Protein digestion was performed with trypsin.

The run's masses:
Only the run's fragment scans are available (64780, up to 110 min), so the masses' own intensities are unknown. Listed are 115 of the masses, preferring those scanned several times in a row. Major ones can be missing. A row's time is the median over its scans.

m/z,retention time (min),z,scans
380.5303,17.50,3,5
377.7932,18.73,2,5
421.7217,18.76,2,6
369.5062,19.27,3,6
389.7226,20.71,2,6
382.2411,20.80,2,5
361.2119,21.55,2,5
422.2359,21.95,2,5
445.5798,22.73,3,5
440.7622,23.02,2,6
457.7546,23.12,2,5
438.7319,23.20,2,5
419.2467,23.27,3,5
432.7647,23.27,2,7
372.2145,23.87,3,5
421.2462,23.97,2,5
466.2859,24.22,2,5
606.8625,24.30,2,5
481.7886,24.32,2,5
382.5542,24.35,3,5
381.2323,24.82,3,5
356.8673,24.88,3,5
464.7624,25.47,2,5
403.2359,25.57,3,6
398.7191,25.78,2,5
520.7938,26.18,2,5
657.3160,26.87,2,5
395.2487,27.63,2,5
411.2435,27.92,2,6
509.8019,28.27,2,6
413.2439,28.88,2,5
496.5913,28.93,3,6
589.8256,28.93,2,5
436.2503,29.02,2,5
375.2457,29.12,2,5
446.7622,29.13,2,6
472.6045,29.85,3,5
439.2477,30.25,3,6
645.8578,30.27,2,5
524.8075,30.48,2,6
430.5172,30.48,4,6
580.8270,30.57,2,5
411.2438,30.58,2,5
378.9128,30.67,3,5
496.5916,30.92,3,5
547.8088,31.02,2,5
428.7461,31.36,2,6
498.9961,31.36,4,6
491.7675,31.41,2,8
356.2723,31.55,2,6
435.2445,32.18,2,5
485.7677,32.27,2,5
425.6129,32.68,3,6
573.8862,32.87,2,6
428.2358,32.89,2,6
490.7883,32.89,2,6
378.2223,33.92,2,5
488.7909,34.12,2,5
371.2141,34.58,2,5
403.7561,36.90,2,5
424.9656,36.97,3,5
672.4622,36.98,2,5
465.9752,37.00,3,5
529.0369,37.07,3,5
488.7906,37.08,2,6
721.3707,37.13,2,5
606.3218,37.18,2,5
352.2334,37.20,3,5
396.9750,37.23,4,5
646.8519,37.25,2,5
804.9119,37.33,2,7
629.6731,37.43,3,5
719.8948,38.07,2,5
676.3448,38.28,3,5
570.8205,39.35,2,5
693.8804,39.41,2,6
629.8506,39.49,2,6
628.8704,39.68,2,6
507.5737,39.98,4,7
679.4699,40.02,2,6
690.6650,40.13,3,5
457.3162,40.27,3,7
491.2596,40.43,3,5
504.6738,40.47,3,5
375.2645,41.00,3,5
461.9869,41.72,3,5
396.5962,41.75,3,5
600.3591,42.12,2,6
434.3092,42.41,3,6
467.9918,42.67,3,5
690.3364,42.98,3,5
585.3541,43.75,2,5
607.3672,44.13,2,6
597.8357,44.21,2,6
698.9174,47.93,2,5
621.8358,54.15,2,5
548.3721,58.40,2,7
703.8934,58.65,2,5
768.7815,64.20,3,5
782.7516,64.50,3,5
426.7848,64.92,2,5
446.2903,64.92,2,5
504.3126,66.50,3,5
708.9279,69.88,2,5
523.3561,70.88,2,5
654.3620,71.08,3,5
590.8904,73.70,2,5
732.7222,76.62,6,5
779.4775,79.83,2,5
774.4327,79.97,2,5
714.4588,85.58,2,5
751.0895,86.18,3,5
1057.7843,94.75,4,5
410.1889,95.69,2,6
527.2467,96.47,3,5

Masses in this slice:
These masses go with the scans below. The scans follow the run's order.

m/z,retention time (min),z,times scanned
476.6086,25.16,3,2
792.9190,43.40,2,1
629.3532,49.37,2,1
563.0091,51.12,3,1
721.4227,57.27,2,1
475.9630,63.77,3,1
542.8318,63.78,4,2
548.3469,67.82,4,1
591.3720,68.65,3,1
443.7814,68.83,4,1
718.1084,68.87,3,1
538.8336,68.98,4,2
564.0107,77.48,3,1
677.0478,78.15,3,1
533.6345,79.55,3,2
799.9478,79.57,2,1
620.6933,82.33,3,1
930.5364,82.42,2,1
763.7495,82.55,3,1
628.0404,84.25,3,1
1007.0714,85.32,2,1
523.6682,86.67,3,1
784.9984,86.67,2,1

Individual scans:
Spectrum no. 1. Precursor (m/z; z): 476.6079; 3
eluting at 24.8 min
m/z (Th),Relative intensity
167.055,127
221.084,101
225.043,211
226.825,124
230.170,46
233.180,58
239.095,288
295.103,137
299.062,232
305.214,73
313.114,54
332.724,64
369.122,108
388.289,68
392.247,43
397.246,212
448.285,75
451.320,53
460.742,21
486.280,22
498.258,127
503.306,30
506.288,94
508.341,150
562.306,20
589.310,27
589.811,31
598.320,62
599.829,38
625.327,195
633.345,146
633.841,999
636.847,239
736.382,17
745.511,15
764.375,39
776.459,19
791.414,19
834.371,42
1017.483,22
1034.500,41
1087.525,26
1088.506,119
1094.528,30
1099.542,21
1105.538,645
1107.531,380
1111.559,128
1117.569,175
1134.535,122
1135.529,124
What each peak is: 451.320 = y_1; 508.341 = y_2; 332.724 = y_3^2+; 397.246 = y_4^2+; 392.247 = b_1; 506.288 = b_2; 764.375 = b_4; 460.742 = b_5^2+; 776.459 = y_4-NH3; 736.382 = a_4; 305.214 = whole tag
Peptide call: [TMTpro]-SNEERGK[TMTpro]
Est. probability: 0.90

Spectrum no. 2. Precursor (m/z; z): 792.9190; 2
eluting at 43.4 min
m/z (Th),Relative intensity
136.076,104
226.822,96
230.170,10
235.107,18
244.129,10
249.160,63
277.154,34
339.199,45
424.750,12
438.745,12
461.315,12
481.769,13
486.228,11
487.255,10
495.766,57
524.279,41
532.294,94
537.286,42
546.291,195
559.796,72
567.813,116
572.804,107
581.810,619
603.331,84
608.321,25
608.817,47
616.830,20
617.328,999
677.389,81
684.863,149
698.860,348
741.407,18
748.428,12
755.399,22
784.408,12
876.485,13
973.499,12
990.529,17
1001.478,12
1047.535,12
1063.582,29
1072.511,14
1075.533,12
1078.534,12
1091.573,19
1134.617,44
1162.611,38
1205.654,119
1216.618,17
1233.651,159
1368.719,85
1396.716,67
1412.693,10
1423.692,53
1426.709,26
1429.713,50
What each peak is: 461.315 = b_1; 677.389 = b_3; 748.428 = b_4; 876.485 = b_5; 990.529 = b_6; 495.766 = b_6^2+; 1091.573 = b_7; 546.291 = b_7^2+; 1162.611 = b_8; 581.810 = b_8^2+; 1233.651 = b_9; 617.328 = b_9^2+; 1396.716 = b_10; 698.860 = b_10^2+; 755.399 = b_11^2+; 973.499 = b_6-NH3; 487.255 = b_6-NH3^2+; 537.286 = b_7-H2O^2+; 572.804 = b_8-H2O^2+; 1216.618 = b_9-NH3; 608.321 = b_9-H2O^2+; 608.817 = b_9-NH3^2+; 1063.582 = a_7; 1134.617 = a_8; 1205.654 = a_9; 1368.719 = a_10; 784.408 = p-NH3^2+; 235.107 = internal-AY; 244.129 = internal-TAA; 249.160 = internal-YI-CO; 277.154 = internal-YI; 136.076 = Imm-Y
Peptide call: [TMTpro]-RTDAQNTAAYIG
Est. probability: 0.99

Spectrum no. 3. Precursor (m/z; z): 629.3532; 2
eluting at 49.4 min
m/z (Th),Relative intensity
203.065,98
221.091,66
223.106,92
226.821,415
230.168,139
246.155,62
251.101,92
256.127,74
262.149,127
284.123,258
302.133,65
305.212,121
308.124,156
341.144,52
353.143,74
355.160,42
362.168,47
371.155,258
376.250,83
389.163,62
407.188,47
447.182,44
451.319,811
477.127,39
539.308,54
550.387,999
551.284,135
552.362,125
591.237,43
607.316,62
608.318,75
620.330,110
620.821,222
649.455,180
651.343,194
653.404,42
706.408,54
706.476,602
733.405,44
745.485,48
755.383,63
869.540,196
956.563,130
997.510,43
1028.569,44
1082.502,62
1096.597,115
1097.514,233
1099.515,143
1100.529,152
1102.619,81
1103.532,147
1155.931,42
What each peak is: 451.319 = y_1; 550.387 = y_2; 649.455 = y_3; 706.476 = y_4; 869.540 = y_5; 956.563 = y_6; 203.065 = b_2; 302.133 = b_3; 389.163 = b_4; 284.123 = b_3-H2O; 371.155 = b_4-H2O; 591.237 = b_6-H2O; 221.091 = internal-YG; 223.106 = internal-SY-CO; 251.101 = internal-SY; 308.124 = internal-SYG; 407.188 = internal-VSYG; 305.212 = whole tag
Peptide call: DSVSYGVVK[TMTpro]
Est. probability: 0.99

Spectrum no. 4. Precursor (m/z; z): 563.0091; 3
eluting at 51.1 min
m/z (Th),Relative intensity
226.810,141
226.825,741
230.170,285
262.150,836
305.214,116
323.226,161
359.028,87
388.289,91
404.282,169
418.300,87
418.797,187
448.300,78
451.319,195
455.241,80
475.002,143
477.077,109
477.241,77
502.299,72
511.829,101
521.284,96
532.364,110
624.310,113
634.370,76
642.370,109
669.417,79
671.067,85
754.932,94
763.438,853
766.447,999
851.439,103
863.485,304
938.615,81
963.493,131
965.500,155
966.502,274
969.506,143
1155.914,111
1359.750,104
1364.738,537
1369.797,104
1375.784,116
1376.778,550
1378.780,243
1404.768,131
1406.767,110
What each peak is: 477.241 = y_4; 624.310 = y_5; 851.439 = y_7; 642.370 = y_8^2+; 404.282 = b_1; 418.797 = b_2^2+; 532.364 = b_4^2+; 305.214 = whole tag
Peptide call: [TMTpro]-VK[TMTpro]VQFNSTR
Est. probability: 0.60

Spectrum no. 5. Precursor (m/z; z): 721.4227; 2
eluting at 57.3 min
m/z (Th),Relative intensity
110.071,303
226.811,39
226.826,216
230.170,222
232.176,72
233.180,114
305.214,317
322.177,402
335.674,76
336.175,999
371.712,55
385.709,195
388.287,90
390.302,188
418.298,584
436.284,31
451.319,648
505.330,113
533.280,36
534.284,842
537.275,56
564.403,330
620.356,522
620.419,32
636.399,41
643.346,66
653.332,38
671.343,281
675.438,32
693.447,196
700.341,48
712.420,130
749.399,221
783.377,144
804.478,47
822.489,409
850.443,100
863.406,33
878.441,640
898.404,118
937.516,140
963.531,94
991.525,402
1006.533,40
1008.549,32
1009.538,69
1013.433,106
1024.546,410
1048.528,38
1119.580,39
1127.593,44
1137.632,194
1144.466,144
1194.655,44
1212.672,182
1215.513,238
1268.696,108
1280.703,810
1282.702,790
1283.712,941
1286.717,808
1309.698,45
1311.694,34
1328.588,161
What each peak is: 451.319 = y_1; 564.403 = y_2; 693.447 = y_3; 822.489 = y_4; 937.516 = y_5; 1024.546 = y_6; 418.298 = b_1; 505.330 = b_2; 620.356 = b_3; 749.399 = b_4; 878.441 = b_5; 991.525 = b_6; 675.438 = y_3-H2O; 804.478 = y_4-H2O; 1006.533 = y_6-H2O; 390.302 = a_1; 850.443 = a_5; 963.531 = a_6; 712.420 = p-H2O^2+; 305.214 = whole tag
Peptide call: [TMTpro]-LSDEELK[TMTpro]
Est. probability: 0.99
Looks chimeric with: [TMTpro]-GGDHVIAMDDM[Oxidation]YGGTFR (3+), giving 534.284 = b_3; 537.275 = y_5; 671.343 = b_4; 700.341 = y_6

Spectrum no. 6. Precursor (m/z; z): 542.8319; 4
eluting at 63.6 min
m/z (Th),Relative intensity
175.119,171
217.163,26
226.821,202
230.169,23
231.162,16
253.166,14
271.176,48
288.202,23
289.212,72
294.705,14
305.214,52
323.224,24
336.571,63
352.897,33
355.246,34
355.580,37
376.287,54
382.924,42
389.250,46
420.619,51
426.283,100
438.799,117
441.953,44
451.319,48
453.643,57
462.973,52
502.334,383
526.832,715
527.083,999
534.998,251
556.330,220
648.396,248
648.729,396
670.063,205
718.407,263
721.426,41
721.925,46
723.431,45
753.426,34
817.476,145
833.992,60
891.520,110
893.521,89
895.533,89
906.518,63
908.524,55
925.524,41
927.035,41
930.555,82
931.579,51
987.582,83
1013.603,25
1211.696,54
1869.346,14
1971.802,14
What each peak is: 175.119 = y_1; 288.202 = y_2; 389.250 = y_3; 502.334 = y_4; 718.407 = y_6; 817.476 = y_7; 930.555 = y_8; 231.162 = b_1^2+; 833.992 = b_9^2+; 556.330 = b_9^3+; 271.176 = y_2-NH3; 1211.696 = y_11-CH4SO; 438.799 = b_2-NH3^2+; 526.832 = p-CH4SO^4+; 305.214 = whole tag; 527.083 = p-CH4SO^4+ M+1
Peptide call: [TMTpro]-RK[TMTpro]PTM[Oxidation]LVTDLTLR
Est. probability: 0.99

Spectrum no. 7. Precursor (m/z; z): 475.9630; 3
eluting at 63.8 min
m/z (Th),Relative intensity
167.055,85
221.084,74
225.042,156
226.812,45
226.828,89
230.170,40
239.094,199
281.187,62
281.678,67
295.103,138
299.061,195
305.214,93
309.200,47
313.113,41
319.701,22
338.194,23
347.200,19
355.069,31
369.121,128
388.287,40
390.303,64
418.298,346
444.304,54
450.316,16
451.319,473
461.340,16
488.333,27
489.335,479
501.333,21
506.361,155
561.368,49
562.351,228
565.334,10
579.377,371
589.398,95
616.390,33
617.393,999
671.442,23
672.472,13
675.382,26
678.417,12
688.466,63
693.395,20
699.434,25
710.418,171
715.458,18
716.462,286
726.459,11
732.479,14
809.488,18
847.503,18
What each peak is: 451.319 = y_1; 579.377 = y_2; 710.418 = y_3; 809.488 = y_4; 418.298 = b_1; 489.335 = b_2; 617.393 = b_3; 716.462 = b_4; 847.503 = b_5; 561.368 = y_2-H2O; 562.351 = y_2-NH3; 281.678 = y_2-NH3^2+; 693.395 = y_3-NH3; 347.200 = y_3-NH3^2+; 699.434 = b_4-NH3; 390.303 = a_1; 461.340 = a_2; 589.398 = a_3; 688.466 = a_4; 305.214 = whole tag
Peptide call: [TMTpro]-LAQVMQK[TMTpro]
Est. probability: 0.99

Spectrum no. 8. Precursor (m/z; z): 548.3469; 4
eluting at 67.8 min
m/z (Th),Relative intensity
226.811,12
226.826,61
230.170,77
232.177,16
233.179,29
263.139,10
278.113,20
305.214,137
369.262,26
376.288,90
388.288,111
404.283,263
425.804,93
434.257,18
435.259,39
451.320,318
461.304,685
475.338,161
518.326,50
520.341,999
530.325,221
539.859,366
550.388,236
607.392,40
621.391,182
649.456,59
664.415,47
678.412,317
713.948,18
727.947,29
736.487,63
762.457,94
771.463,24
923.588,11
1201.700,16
What each peak is: 451.320 = y_1; 550.388 = y_2; 649.456 = y_3; 736.487 = y_4; 369.262 = b_1^2+; 425.804 = b_2^2+; 475.338 = b_3^2+; 539.859 = b_4^2+; 621.391 = b_5^2+; 678.412 = b_6^2+; 727.947 = b_7^2+; 771.463 = b_8^2+; 762.457 = b_8-H2O^2+; 305.214 = whole tag
Peptide call: [TMTpro]-K[TMTpro]LVEYNVSVVK[TMTpro]
Est. probability: 0.99

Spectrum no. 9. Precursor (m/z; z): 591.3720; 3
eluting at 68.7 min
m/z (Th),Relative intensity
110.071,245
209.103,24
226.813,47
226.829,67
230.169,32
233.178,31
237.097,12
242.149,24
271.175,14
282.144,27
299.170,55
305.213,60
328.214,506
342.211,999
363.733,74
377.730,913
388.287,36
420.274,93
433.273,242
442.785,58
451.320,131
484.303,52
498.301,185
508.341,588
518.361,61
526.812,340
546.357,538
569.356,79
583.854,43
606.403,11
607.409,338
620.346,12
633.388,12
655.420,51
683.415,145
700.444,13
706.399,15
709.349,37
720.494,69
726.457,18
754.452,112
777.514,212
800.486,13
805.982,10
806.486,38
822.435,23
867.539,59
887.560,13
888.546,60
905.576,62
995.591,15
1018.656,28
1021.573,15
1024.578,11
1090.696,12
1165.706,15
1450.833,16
What each peak is: 451.320 = y_1; 508.341 = y_2; 607.409 = y_3; 720.494 = y_4; 777.514 = y_5; 905.576 = y_6; 1018.656 = y_7; 433.273 = b_1; 546.357 = b_2; 683.415 = b_3; 342.211 = b_3^2+; 754.452 = b_4; 377.730 = b_4^2+; 867.539 = b_5; 995.591 = b_6; 498.301 = b_6^2+; 526.812 = b_7^2+; 1165.706 = b_8; 888.546 = y_6-NH3; 518.361 = a_2; 655.420 = a_3; 726.457 = a_4; 209.103 = internal-HA; 242.149 = internal-LQ; 299.170 = internal-LQG; 110.071 = Imm-H; 305.213 = whole tag
Peptide call: [TMTpro]-QLHALQGLVGK[TMTpro]
Est. probability: 0.99

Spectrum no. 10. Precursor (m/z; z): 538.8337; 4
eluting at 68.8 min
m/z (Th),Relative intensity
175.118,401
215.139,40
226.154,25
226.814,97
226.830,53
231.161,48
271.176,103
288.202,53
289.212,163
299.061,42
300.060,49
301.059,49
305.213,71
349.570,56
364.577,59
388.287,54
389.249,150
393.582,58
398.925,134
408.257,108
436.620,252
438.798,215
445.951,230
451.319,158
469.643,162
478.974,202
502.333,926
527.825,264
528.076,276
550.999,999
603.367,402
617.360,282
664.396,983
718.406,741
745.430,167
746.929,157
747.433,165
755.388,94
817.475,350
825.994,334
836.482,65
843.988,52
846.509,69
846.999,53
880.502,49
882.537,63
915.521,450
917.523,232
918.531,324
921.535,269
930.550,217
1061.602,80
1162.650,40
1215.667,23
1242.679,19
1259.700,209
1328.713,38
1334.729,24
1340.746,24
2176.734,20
Compared with scan 6, this peptide measures about 15.99 Da lighter. Shared peaks include scan 6's b_1^2+, y_1, y_2, y_3, y_4, y_6 and y_7. Shifted by that mass, divided by the ion's charge: that scan's b_9^2+ to 825.994, b_9^3+ to 550.999.
What each peak is: 175.118 = y_1; 288.202 = y_2; 389.249 = y_3; 502.333 = y_4; 617.360 = y_5; 718.406 = y_6; 817.475 = y_7; 1061.602 = y_9; 1162.650 = y_10; 1259.700 = y_11; 846.509 = y_12^2+; 231.161 = b_1^2+; 364.577 = b_4^3+; 408.257 = b_5^3+; 445.951 = b_6^3+; 478.974 = b_7^3+; 825.994 = b_9^2+; 550.999 = b_9^3+; 882.537 = b_10^2+; 271.176 = y_2-NH3; 1242.679 = y_11-NH3; 438.798 = b_2-NH3^2+; 603.367 = b_5-NH3^2+; 215.139 = internal-LT; 305.213 = whole tag
Peptide call: [TMTpro]-RK[TMTpro]PTMLVTDLTLR
Est. probability: 0.99

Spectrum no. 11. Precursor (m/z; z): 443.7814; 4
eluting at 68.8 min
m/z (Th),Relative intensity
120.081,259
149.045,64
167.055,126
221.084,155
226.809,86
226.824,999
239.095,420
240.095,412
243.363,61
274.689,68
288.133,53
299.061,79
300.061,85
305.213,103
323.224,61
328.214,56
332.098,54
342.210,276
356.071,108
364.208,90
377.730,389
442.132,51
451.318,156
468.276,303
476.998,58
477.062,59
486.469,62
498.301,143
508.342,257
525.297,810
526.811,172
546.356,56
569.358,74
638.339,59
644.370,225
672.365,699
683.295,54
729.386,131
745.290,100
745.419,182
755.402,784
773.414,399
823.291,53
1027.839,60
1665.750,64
The same neutral mass as scan 9, at another charge and at about the same time. The peaks in common include that scan's b_2, b_3^2+, b_4^2+, b_6^2+, b_7^2+, y_1 and y_2.
What each peak is: 451.318 = y_1; 508.342 = y_2; 546.356 = b_2; 342.210 = b_3^2+; 377.730 = b_4^2+; 498.301 = b_6^2+; 526.811 = b_7^2+; 305.213 = whole tag
Peptide call: [TMTpro]-QLHALQGLVGK[TMTpro]
Est. probability: 0.99

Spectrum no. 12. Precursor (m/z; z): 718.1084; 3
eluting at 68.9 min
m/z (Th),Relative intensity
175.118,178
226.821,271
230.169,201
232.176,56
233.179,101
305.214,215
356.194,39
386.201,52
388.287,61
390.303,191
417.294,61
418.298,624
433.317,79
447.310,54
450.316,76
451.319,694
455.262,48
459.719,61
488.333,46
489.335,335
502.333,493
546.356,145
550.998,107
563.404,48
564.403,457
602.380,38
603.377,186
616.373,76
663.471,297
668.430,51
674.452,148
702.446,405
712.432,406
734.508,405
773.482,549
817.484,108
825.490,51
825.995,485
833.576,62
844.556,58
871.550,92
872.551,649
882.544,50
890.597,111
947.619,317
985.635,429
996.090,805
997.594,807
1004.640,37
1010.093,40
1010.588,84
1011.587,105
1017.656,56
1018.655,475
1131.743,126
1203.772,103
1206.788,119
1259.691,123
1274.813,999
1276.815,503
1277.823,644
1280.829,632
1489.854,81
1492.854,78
The same neutral mass as scan 10, at another charge and at about the same time. The peaks in common include scan 10's b_9^2+, b_10^2+, y_1, y_4, y_7 and y_11.
What each peak is: 175.118 = y_1; 502.333 = y_4; 817.484 = y_7; 1259.691 = y_11; 447.310 = b_2^2+; 546.356 = b_4^2+; 668.430 = b_6^2+; 825.995 = b_9^2+; 882.544 = b_10^2+; 603.377 = b_5-NH3^2+; 433.317 = a_1; 712.432 = p-NH3^3+; 305.214 = whole tag
Peptide call: [TMTpro]-RK[TMTpro]PTMLVTDLTLR
Est. probability: 0.99
Looks chimeric with: [TMTpro]-LAGGVAVIK[TMTpro] (2+), giving 451.319 = y_1; 489.335 = b_2; 564.403 = y_2; 663.471 = y_3; 702.446 = b_5; 734.508 = y_4; 773.482 = b_6; 833.576 = y_5; 872.551 = b_7; 890.597 = y_6; 947.619 = y_7; 985.635 = b_8; 1018.655 = y_8

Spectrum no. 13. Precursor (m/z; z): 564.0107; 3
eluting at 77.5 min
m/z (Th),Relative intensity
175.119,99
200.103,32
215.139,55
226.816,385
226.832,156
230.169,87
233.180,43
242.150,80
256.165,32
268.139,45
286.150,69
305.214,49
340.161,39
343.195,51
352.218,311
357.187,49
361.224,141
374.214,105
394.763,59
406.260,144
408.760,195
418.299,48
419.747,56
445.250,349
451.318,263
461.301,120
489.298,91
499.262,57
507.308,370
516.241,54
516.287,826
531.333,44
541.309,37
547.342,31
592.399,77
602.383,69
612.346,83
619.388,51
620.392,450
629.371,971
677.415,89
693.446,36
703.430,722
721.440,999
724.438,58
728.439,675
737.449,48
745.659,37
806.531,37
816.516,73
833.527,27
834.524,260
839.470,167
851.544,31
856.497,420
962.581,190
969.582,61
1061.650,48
What each peak is: 175.119 = y_1; 374.214 = y_3; 445.250 = y_4; 516.287 = y_5; 629.371 = y_6; 728.439 = y_7; 856.497 = y_8; 969.582 = y_9; 406.260 = b_1; 507.308 = b_2; 620.392 = b_3; 721.440 = b_4; 834.524 = b_5; 962.581 = b_6; 1061.650 = b_7; 286.150 = y_2-NH3; 357.187 = y_3-NH3; 499.262 = y_5-NH3; 612.346 = y_6-NH3; 839.470 = y_8-NH3; 489.298 = b_2-H2O; 602.383 = b_3-H2O; 703.430 = b_4-H2O; 816.516 = b_5-H2O; 592.399 = a_3; 693.446 = a_4; 806.531 = a_5; 200.103 = internal-AQ; 215.139 = internal-TL; 242.150 = internal-LQ; 256.165 = internal-IAA; 343.195 = internal-TLQ; 305.214 = whole tag
Peptide call: [TMTpro]-TTLTLQVIAAAQR
Est. probability: 0.99

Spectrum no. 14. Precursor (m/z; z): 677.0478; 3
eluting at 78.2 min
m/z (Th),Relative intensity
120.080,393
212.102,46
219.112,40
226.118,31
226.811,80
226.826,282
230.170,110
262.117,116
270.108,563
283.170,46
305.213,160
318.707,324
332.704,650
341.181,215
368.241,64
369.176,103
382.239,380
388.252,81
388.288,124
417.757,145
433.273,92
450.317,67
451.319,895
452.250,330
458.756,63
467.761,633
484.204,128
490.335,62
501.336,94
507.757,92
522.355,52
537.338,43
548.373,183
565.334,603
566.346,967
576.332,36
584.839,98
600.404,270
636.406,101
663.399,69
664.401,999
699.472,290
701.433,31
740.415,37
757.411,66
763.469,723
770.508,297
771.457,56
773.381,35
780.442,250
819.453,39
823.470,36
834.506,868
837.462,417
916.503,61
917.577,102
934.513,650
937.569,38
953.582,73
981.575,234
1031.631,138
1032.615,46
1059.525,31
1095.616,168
What each peak is: 451.319 = y_1; 566.346 = y_2; 780.442 = y_4; 837.462 = y_5; 934.513 = y_6; 467.761 = y_6^2+; 452.250 = b_1; 565.334 = b_2; 664.401 = b_3; 763.469 = b_4; 834.506 = b_5; 981.575 = b_6; 1095.616 = b_7; 819.453 = y_5-H2O; 916.503 = y_6-H2O; 458.756 = y_6-H2O^2+; 501.336 = b_2-CH4SO; 600.404 = b_3-CH4SO; 699.472 = b_4-CH4SO; 770.508 = b_5-CH4SO; 917.577 = b_6-CH4SO; 537.338 = a_2; 636.406 = a_3; 953.582 = a_6; 212.102 = internal-NP; 219.112 = internal-AF; 262.117 = internal-FN; 270.108 = internal-PGD; 369.176 = internal-PGDV; 484.204 = internal-PGDVD; 120.080 = Imm-F; 305.213 = whole tag
Peptide call: [TMTpro]-M[Oxidation]LVVAFNPGDVDK[TMTpro]
Est. probability: 0.99

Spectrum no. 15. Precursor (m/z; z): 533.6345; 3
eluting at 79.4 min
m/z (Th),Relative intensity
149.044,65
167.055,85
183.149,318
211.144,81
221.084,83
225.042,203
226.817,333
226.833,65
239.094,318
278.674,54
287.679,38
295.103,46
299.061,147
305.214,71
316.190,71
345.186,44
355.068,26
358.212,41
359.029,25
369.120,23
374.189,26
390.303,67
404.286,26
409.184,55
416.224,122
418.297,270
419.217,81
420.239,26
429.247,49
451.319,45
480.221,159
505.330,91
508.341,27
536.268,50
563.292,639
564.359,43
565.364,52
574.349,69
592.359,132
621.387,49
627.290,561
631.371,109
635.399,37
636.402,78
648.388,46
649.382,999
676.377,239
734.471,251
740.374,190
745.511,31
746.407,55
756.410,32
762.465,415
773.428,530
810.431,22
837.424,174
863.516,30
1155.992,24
What each peak is: 409.184 = y_3; 480.221 = y_4; 627.290 = y_5; 740.374 = y_6; 837.424 = y_7; 419.217 = y_7^2+; 418.297 = b_1; 505.330 = b_2; 592.359 = b_3; 649.382 = b_4; 762.465 = b_5; 345.186 = y_3-CH4SO; 416.224 = y_4-CH4SO; 563.292 = y_5-CH4SO; 676.377 = y_6-CH4SO; 773.428 = y_7-CH4SO; 574.349 = b_3-H2O; 631.371 = b_4-H2O; 390.303 = a_1; 621.387 = a_4; 734.471 = a_5; 183.149 = internal-LP-CO; 211.144 = internal-LP; 358.212 = internal-PIF; 429.247 = internal-PIFA; 305.214 = whole tag
Peptide call: [TMTpro]-ISSGLPIFAM[Oxidation]SR
Est. probability: 0.99

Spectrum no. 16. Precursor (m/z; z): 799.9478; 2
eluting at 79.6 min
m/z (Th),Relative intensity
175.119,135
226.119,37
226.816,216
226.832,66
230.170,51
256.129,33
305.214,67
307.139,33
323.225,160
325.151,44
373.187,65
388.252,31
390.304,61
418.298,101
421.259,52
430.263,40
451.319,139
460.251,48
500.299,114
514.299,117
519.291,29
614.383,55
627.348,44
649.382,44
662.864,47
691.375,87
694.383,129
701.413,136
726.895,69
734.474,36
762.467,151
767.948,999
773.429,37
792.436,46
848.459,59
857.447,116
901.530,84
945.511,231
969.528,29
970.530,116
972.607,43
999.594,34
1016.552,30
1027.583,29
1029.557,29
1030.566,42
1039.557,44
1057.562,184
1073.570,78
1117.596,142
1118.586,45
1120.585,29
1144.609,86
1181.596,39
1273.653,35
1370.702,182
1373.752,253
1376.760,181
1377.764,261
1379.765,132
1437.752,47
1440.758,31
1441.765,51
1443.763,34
Same neutral mass as scan 15, at another charge and at about the same time. Recurring here: that scan's b_1, b_4 and b_5.
What each peak is: 175.119 = y_1; 1181.596 = y_11; 418.298 = b_1; 649.382 = b_4; 762.467 = b_5; 972.607 = b_7; 773.429 = y_7-CH4SO; 1030.566 = y_10-CH4SO; 1117.596 = y_11-CH4SO; 390.304 = a_1; 734.474 = a_5; 767.948 = p-CH4SO^2+; 305.214 = whole tag
Peptide call: [TMTpro]-ISSGLPIFAM[Oxidation]SR
Est. probability: 0.90
Looks chimeric with: [TMTpro]-FNQYLSPGTSVSLSYK[TMTpro] (3+), giving 451.319 = y_1; 614.383 = y_2; 694.383 = b_3; 701.413 = y_3; 857.447 = b_4; 901.530 = y_5; 970.530 = b_5; 1057.562 = b_6

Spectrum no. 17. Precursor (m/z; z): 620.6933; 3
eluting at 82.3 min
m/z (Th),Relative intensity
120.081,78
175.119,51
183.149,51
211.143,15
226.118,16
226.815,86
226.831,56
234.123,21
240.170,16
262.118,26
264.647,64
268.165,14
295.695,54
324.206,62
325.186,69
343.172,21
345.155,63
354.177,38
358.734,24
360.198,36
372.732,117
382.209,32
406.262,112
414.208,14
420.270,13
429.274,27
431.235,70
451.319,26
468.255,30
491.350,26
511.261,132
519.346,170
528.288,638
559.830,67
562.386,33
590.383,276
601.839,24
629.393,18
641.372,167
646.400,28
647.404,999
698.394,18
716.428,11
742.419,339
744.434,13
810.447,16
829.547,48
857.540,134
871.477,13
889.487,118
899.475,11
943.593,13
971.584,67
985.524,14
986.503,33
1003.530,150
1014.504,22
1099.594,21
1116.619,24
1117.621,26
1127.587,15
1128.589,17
What each peak is: 175.119 = y_1; 360.198 = y_3; 431.235 = y_4; 528.288 = y_5; 264.647 = y_5^2+; 641.372 = y_6; 742.419 = y_7; 889.487 = y_8; 1003.530 = y_9; 1116.619 = y_10; 406.262 = b_1; 519.346 = b_2; 590.383 = b_3; 647.404 = b_4; 857.540 = b_6; 971.584 = b_7; 343.172 = y_3-NH3; 414.208 = y_4-NH3; 511.261 = y_5-NH3; 871.477 = y_8-H2O; 985.524 = y_9-H2O; 986.503 = y_9-NH3; 1099.594 = y_10-NH3; 629.393 = b_4-H2O; 491.350 = a_2; 562.386 = a_3; 829.547 = a_6; 943.593 = a_7; 183.149 = internal-PL-CO; 211.143 = internal-PL; 226.118 = internal-AGP; 234.123 = internal-NF-CO; 262.118 = internal-NF; 268.165 = internal-GPL; 325.186 = internal-PLN; 354.177 = internal-PAGQ; 382.209 = internal-GPLN; 120.081 = Imm-F; 1117.621 = y_10 M+1
Peptide call: [TMTpro]-TLAGPLNFTLPAGQR
Est. probability: 0.99

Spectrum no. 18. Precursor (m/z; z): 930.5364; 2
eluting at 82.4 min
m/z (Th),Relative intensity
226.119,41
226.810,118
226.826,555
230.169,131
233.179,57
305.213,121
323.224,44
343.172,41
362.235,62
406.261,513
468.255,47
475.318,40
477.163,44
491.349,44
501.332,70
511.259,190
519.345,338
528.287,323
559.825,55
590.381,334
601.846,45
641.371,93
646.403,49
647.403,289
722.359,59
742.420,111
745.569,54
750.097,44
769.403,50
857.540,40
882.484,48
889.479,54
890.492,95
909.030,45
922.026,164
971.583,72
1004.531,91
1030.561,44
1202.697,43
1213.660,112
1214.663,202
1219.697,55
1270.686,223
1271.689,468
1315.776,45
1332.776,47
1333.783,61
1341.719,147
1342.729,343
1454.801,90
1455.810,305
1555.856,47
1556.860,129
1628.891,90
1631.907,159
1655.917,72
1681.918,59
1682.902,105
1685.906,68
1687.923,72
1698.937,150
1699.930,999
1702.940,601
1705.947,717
The same neutral mass as scan 17, in a different charge state and at about the same time. The peaks in common include scan 17's b_3, b_4, b_6, b_7, y_5, y_6, y_7 and y_8.
What each peak is: 528.287 = y_5; 641.371 = y_6; 742.420 = y_7; 889.479 = y_8; 1213.660 = y_11; 1270.686 = y_12; 1341.719 = y_13; 1454.801 = y_14; 406.261 = b_1; 519.345 = b_2; 590.381 = b_3; 647.403 = b_4; 857.540 = b_6; 971.583 = b_7; 1219.697 = b_9; 1332.776 = b_10; 343.172 = y_3-NH3; 511.259 = y_5-NH3; 501.332 = b_2-H2O; 491.349 = a_2; 922.026 = p-NH3^2+; 226.119 = internal-AGP; 305.213 = whole tag; 1333.783 = b_10 M+1
Peptide call: [TMTpro]-TLAGPLNFTLPAGQR
Est. probability: 0.99

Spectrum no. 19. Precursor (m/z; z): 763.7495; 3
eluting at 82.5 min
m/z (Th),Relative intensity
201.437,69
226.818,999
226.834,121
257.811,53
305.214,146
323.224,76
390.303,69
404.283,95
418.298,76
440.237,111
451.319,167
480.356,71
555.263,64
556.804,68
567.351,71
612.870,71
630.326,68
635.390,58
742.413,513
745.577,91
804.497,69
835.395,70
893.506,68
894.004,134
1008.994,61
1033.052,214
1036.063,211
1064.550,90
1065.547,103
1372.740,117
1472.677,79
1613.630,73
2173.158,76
What each peak is: none made
Peptide call: no peptide assigned

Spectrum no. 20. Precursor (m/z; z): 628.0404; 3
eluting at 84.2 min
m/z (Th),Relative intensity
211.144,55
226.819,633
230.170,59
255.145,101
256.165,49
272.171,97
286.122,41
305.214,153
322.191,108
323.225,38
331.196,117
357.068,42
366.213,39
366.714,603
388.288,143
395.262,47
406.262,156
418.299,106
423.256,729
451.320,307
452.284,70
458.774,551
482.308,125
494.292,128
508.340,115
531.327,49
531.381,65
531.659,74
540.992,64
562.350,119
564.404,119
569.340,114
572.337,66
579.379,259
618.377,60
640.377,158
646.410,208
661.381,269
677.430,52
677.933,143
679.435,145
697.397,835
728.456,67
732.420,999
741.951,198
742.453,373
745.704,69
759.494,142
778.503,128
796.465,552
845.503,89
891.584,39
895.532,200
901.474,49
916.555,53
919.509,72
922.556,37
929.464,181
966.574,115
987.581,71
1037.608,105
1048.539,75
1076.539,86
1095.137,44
What each peak is: 272.171 = y_2; 482.308 = y_4; 569.340 = y_5; 640.377 = y_6; 697.397 = y_7; 796.465 = y_8; 895.532 = y_9; 966.574 = y_10; 1037.608 = y_11; 406.262 = b_1; 661.381 = b_4; 732.420 = b_5; 845.503 = b_6; 987.581 = b_8; 255.145 = y_2-NH3; 572.337 = b_3-H2O; 562.350 = a_3; 256.165 = internal-AAL; 305.214 = whole tag
Peptide call: [TMTpro]-TPSAALAAVVGASPLPR
Est. probability: 0.99

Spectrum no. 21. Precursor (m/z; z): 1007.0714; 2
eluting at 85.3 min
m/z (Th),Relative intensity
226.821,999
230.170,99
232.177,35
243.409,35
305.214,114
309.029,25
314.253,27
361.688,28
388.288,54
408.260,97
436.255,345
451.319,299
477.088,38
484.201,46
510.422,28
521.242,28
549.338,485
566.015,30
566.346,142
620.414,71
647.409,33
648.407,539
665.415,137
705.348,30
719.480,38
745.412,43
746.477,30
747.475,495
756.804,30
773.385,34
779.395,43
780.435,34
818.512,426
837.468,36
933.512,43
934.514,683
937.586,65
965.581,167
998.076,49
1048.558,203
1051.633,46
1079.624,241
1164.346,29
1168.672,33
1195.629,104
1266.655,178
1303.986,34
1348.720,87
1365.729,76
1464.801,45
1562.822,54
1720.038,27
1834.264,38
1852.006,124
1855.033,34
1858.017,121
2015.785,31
Against scan 14, this peptide measures about 15.99 Da lighter. Recurring here: scan 14's y_1, y_2, y_4, y_5 and y_6. Shifted by that mass: scan 14's b_1 to 436.255, b_2 to 549.338, b_3 to 648.407, b_4 to 747.475, b_5 to 818.512.
What each peak is: 451.319 = y_1; 566.346 = y_2; 665.415 = y_3; 780.435 = y_4; 837.468 = y_5; 934.514 = y_6; 1048.558 = y_7; 1195.629 = y_8; 1266.655 = y_9; 1365.729 = y_10; 1464.801 = y_11; 436.255 = b_1; 549.338 = b_2; 648.407 = b_3; 747.475 = b_4; 818.512 = b_5; 965.581 = b_6; 1079.624 = b_7; 1348.720 = b_10; 1562.822 = b_12; 647.409 = y_3-H2O; 408.260 = a_1; 620.414 = a_3; 719.480 = a_4; 937.586 = a_6; 1051.633 = a_7; 484.201 = internal-PGDVD; 305.214 = whole tag
Peptide call: [TMTpro]-MLVVAFNPGDVDK[TMTpro]
Est. probability: 0.99

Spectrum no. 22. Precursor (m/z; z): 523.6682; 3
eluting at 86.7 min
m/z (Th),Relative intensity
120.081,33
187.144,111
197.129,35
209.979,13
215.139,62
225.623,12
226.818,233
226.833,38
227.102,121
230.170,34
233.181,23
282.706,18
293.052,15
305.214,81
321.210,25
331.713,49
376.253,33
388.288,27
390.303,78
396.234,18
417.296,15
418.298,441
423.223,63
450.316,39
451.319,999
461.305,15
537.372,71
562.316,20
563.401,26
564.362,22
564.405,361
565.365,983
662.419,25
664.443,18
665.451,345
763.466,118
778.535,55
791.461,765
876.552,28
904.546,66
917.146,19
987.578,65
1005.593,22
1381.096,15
What each peak is: 451.319 = y_1; 564.405 = y_2; 282.706 = y_2^2+; 665.451 = y_3; 778.535 = y_4; 418.298 = b_1; 565.365 = b_2; 662.419 = b_3; 791.461 = b_4; 904.546 = b_5; 1005.593 = b_6; 987.578 = b_6-H2O; 390.303 = a_1; 537.372 = a_2; 763.466 = a_4; 876.552 = a_5; 187.144 = internal-IT-CO; 197.129 = internal-IT-H2O; 215.139 = internal-IT; 227.102 = internal-PE; 120.081 = Imm-F; 305.214 = whole tag
Peptide call: [TMTpro]-LFPEITIK[TMTpro]
Est. probability: 0.99

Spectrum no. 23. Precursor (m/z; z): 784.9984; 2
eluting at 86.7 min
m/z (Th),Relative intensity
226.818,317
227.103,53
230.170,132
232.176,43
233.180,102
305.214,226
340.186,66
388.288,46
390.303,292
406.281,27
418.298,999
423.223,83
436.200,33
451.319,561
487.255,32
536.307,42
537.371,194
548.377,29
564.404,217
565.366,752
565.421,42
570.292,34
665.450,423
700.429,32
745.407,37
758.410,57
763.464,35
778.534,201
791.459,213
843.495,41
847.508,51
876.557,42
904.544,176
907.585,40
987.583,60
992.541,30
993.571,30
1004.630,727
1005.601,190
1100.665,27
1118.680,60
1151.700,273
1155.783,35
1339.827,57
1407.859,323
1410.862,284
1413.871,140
The same neutral mass as scan 22, at another charge and at about the same time. The peaks in common include scan 22's b_2, b_4, b_5, b_6, y_1, y_2, y_3 and y_4.
What each peak is: 451.319 = y_1; 564.404 = y_2; 665.450 = y_3; 778.534 = y_4; 907.585 = y_5; 1004.630 = y_6; 1151.700 = y_7; 418.298 = b_1; 565.366 = b_2; 791.459 = b_4; 904.544 = b_5; 1005.601 = b_6; 1118.680 = b_7; 987.583 = b_6-H2O; 1100.665 = b_7-H2O; 390.303 = a_1; 537.371 = a_2; 763.464 = a_4; 876.557 = a_5; 227.103 = internal-PE; 340.186 = internal-PEI; 487.255 = internal-FPEI; 305.214 = whole tag
Peptide call: [TMTpro]-LFPEITIK[TMTpro]
Est. probability: 0.99

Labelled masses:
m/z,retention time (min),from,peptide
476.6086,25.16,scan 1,[TMTpro]-SNEERGK[TMTpro]
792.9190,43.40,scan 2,[TMTpro]-RTDAQNTAAYIG
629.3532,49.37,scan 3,DSVSYGVVK[TMTpro]
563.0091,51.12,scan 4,[TMTpro]-VK[TMTpro]VQFNSTR (uncertain)
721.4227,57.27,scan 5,[TMTpro]-LSDEELK[TMTpro]
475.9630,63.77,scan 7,[TMTpro]-LAQVMQK[TMTpro]
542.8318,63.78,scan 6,[TMTpro]-RK[TMTpro]PTM[Oxidation]LVTDLTLR
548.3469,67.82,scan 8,[TMTpro]-K[TMTpro]LVEYNVSVVK[TMTpro]
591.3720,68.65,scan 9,[TMTpro]-QLHALQGLVGK[TMTpro]
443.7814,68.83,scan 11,[TMTpro]-QLHALQGLVGK[TMTpro]
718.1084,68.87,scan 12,[TMTpro]-RK[TMTpro]PTMLVTDLTLR
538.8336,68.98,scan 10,[TMTpro]-RK[TMTpro]PTMLVTDLTLR
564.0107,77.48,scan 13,[TMTpro]-TTLTLQVIAAAQR
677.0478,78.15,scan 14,[TMTpro]-M[Oxidation]LVVAFNPGDVDK[TMTpro]
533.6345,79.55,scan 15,[TMTpro]-ISSGLPIFAM[Oxidation]SR
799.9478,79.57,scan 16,[TMTpro]-ISSGLPIFAM[Oxidation]SR
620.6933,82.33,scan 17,[TMTpro]-TLAGPLNFTLPAGQR
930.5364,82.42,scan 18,[TMTpro]-TLAGPLNFTLPAGQR
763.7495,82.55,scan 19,unassigned
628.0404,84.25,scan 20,[TMTpro]-TPSAALAAVVGASPLPR
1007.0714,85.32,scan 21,[TMTpro]-MLVVAFNPGDVDK[TMTpro]
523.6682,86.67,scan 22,[TMTpro]-LFPEITIK[TMTpro]
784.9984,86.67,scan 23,[TMTpro]-LFPEITIK[TMTpro]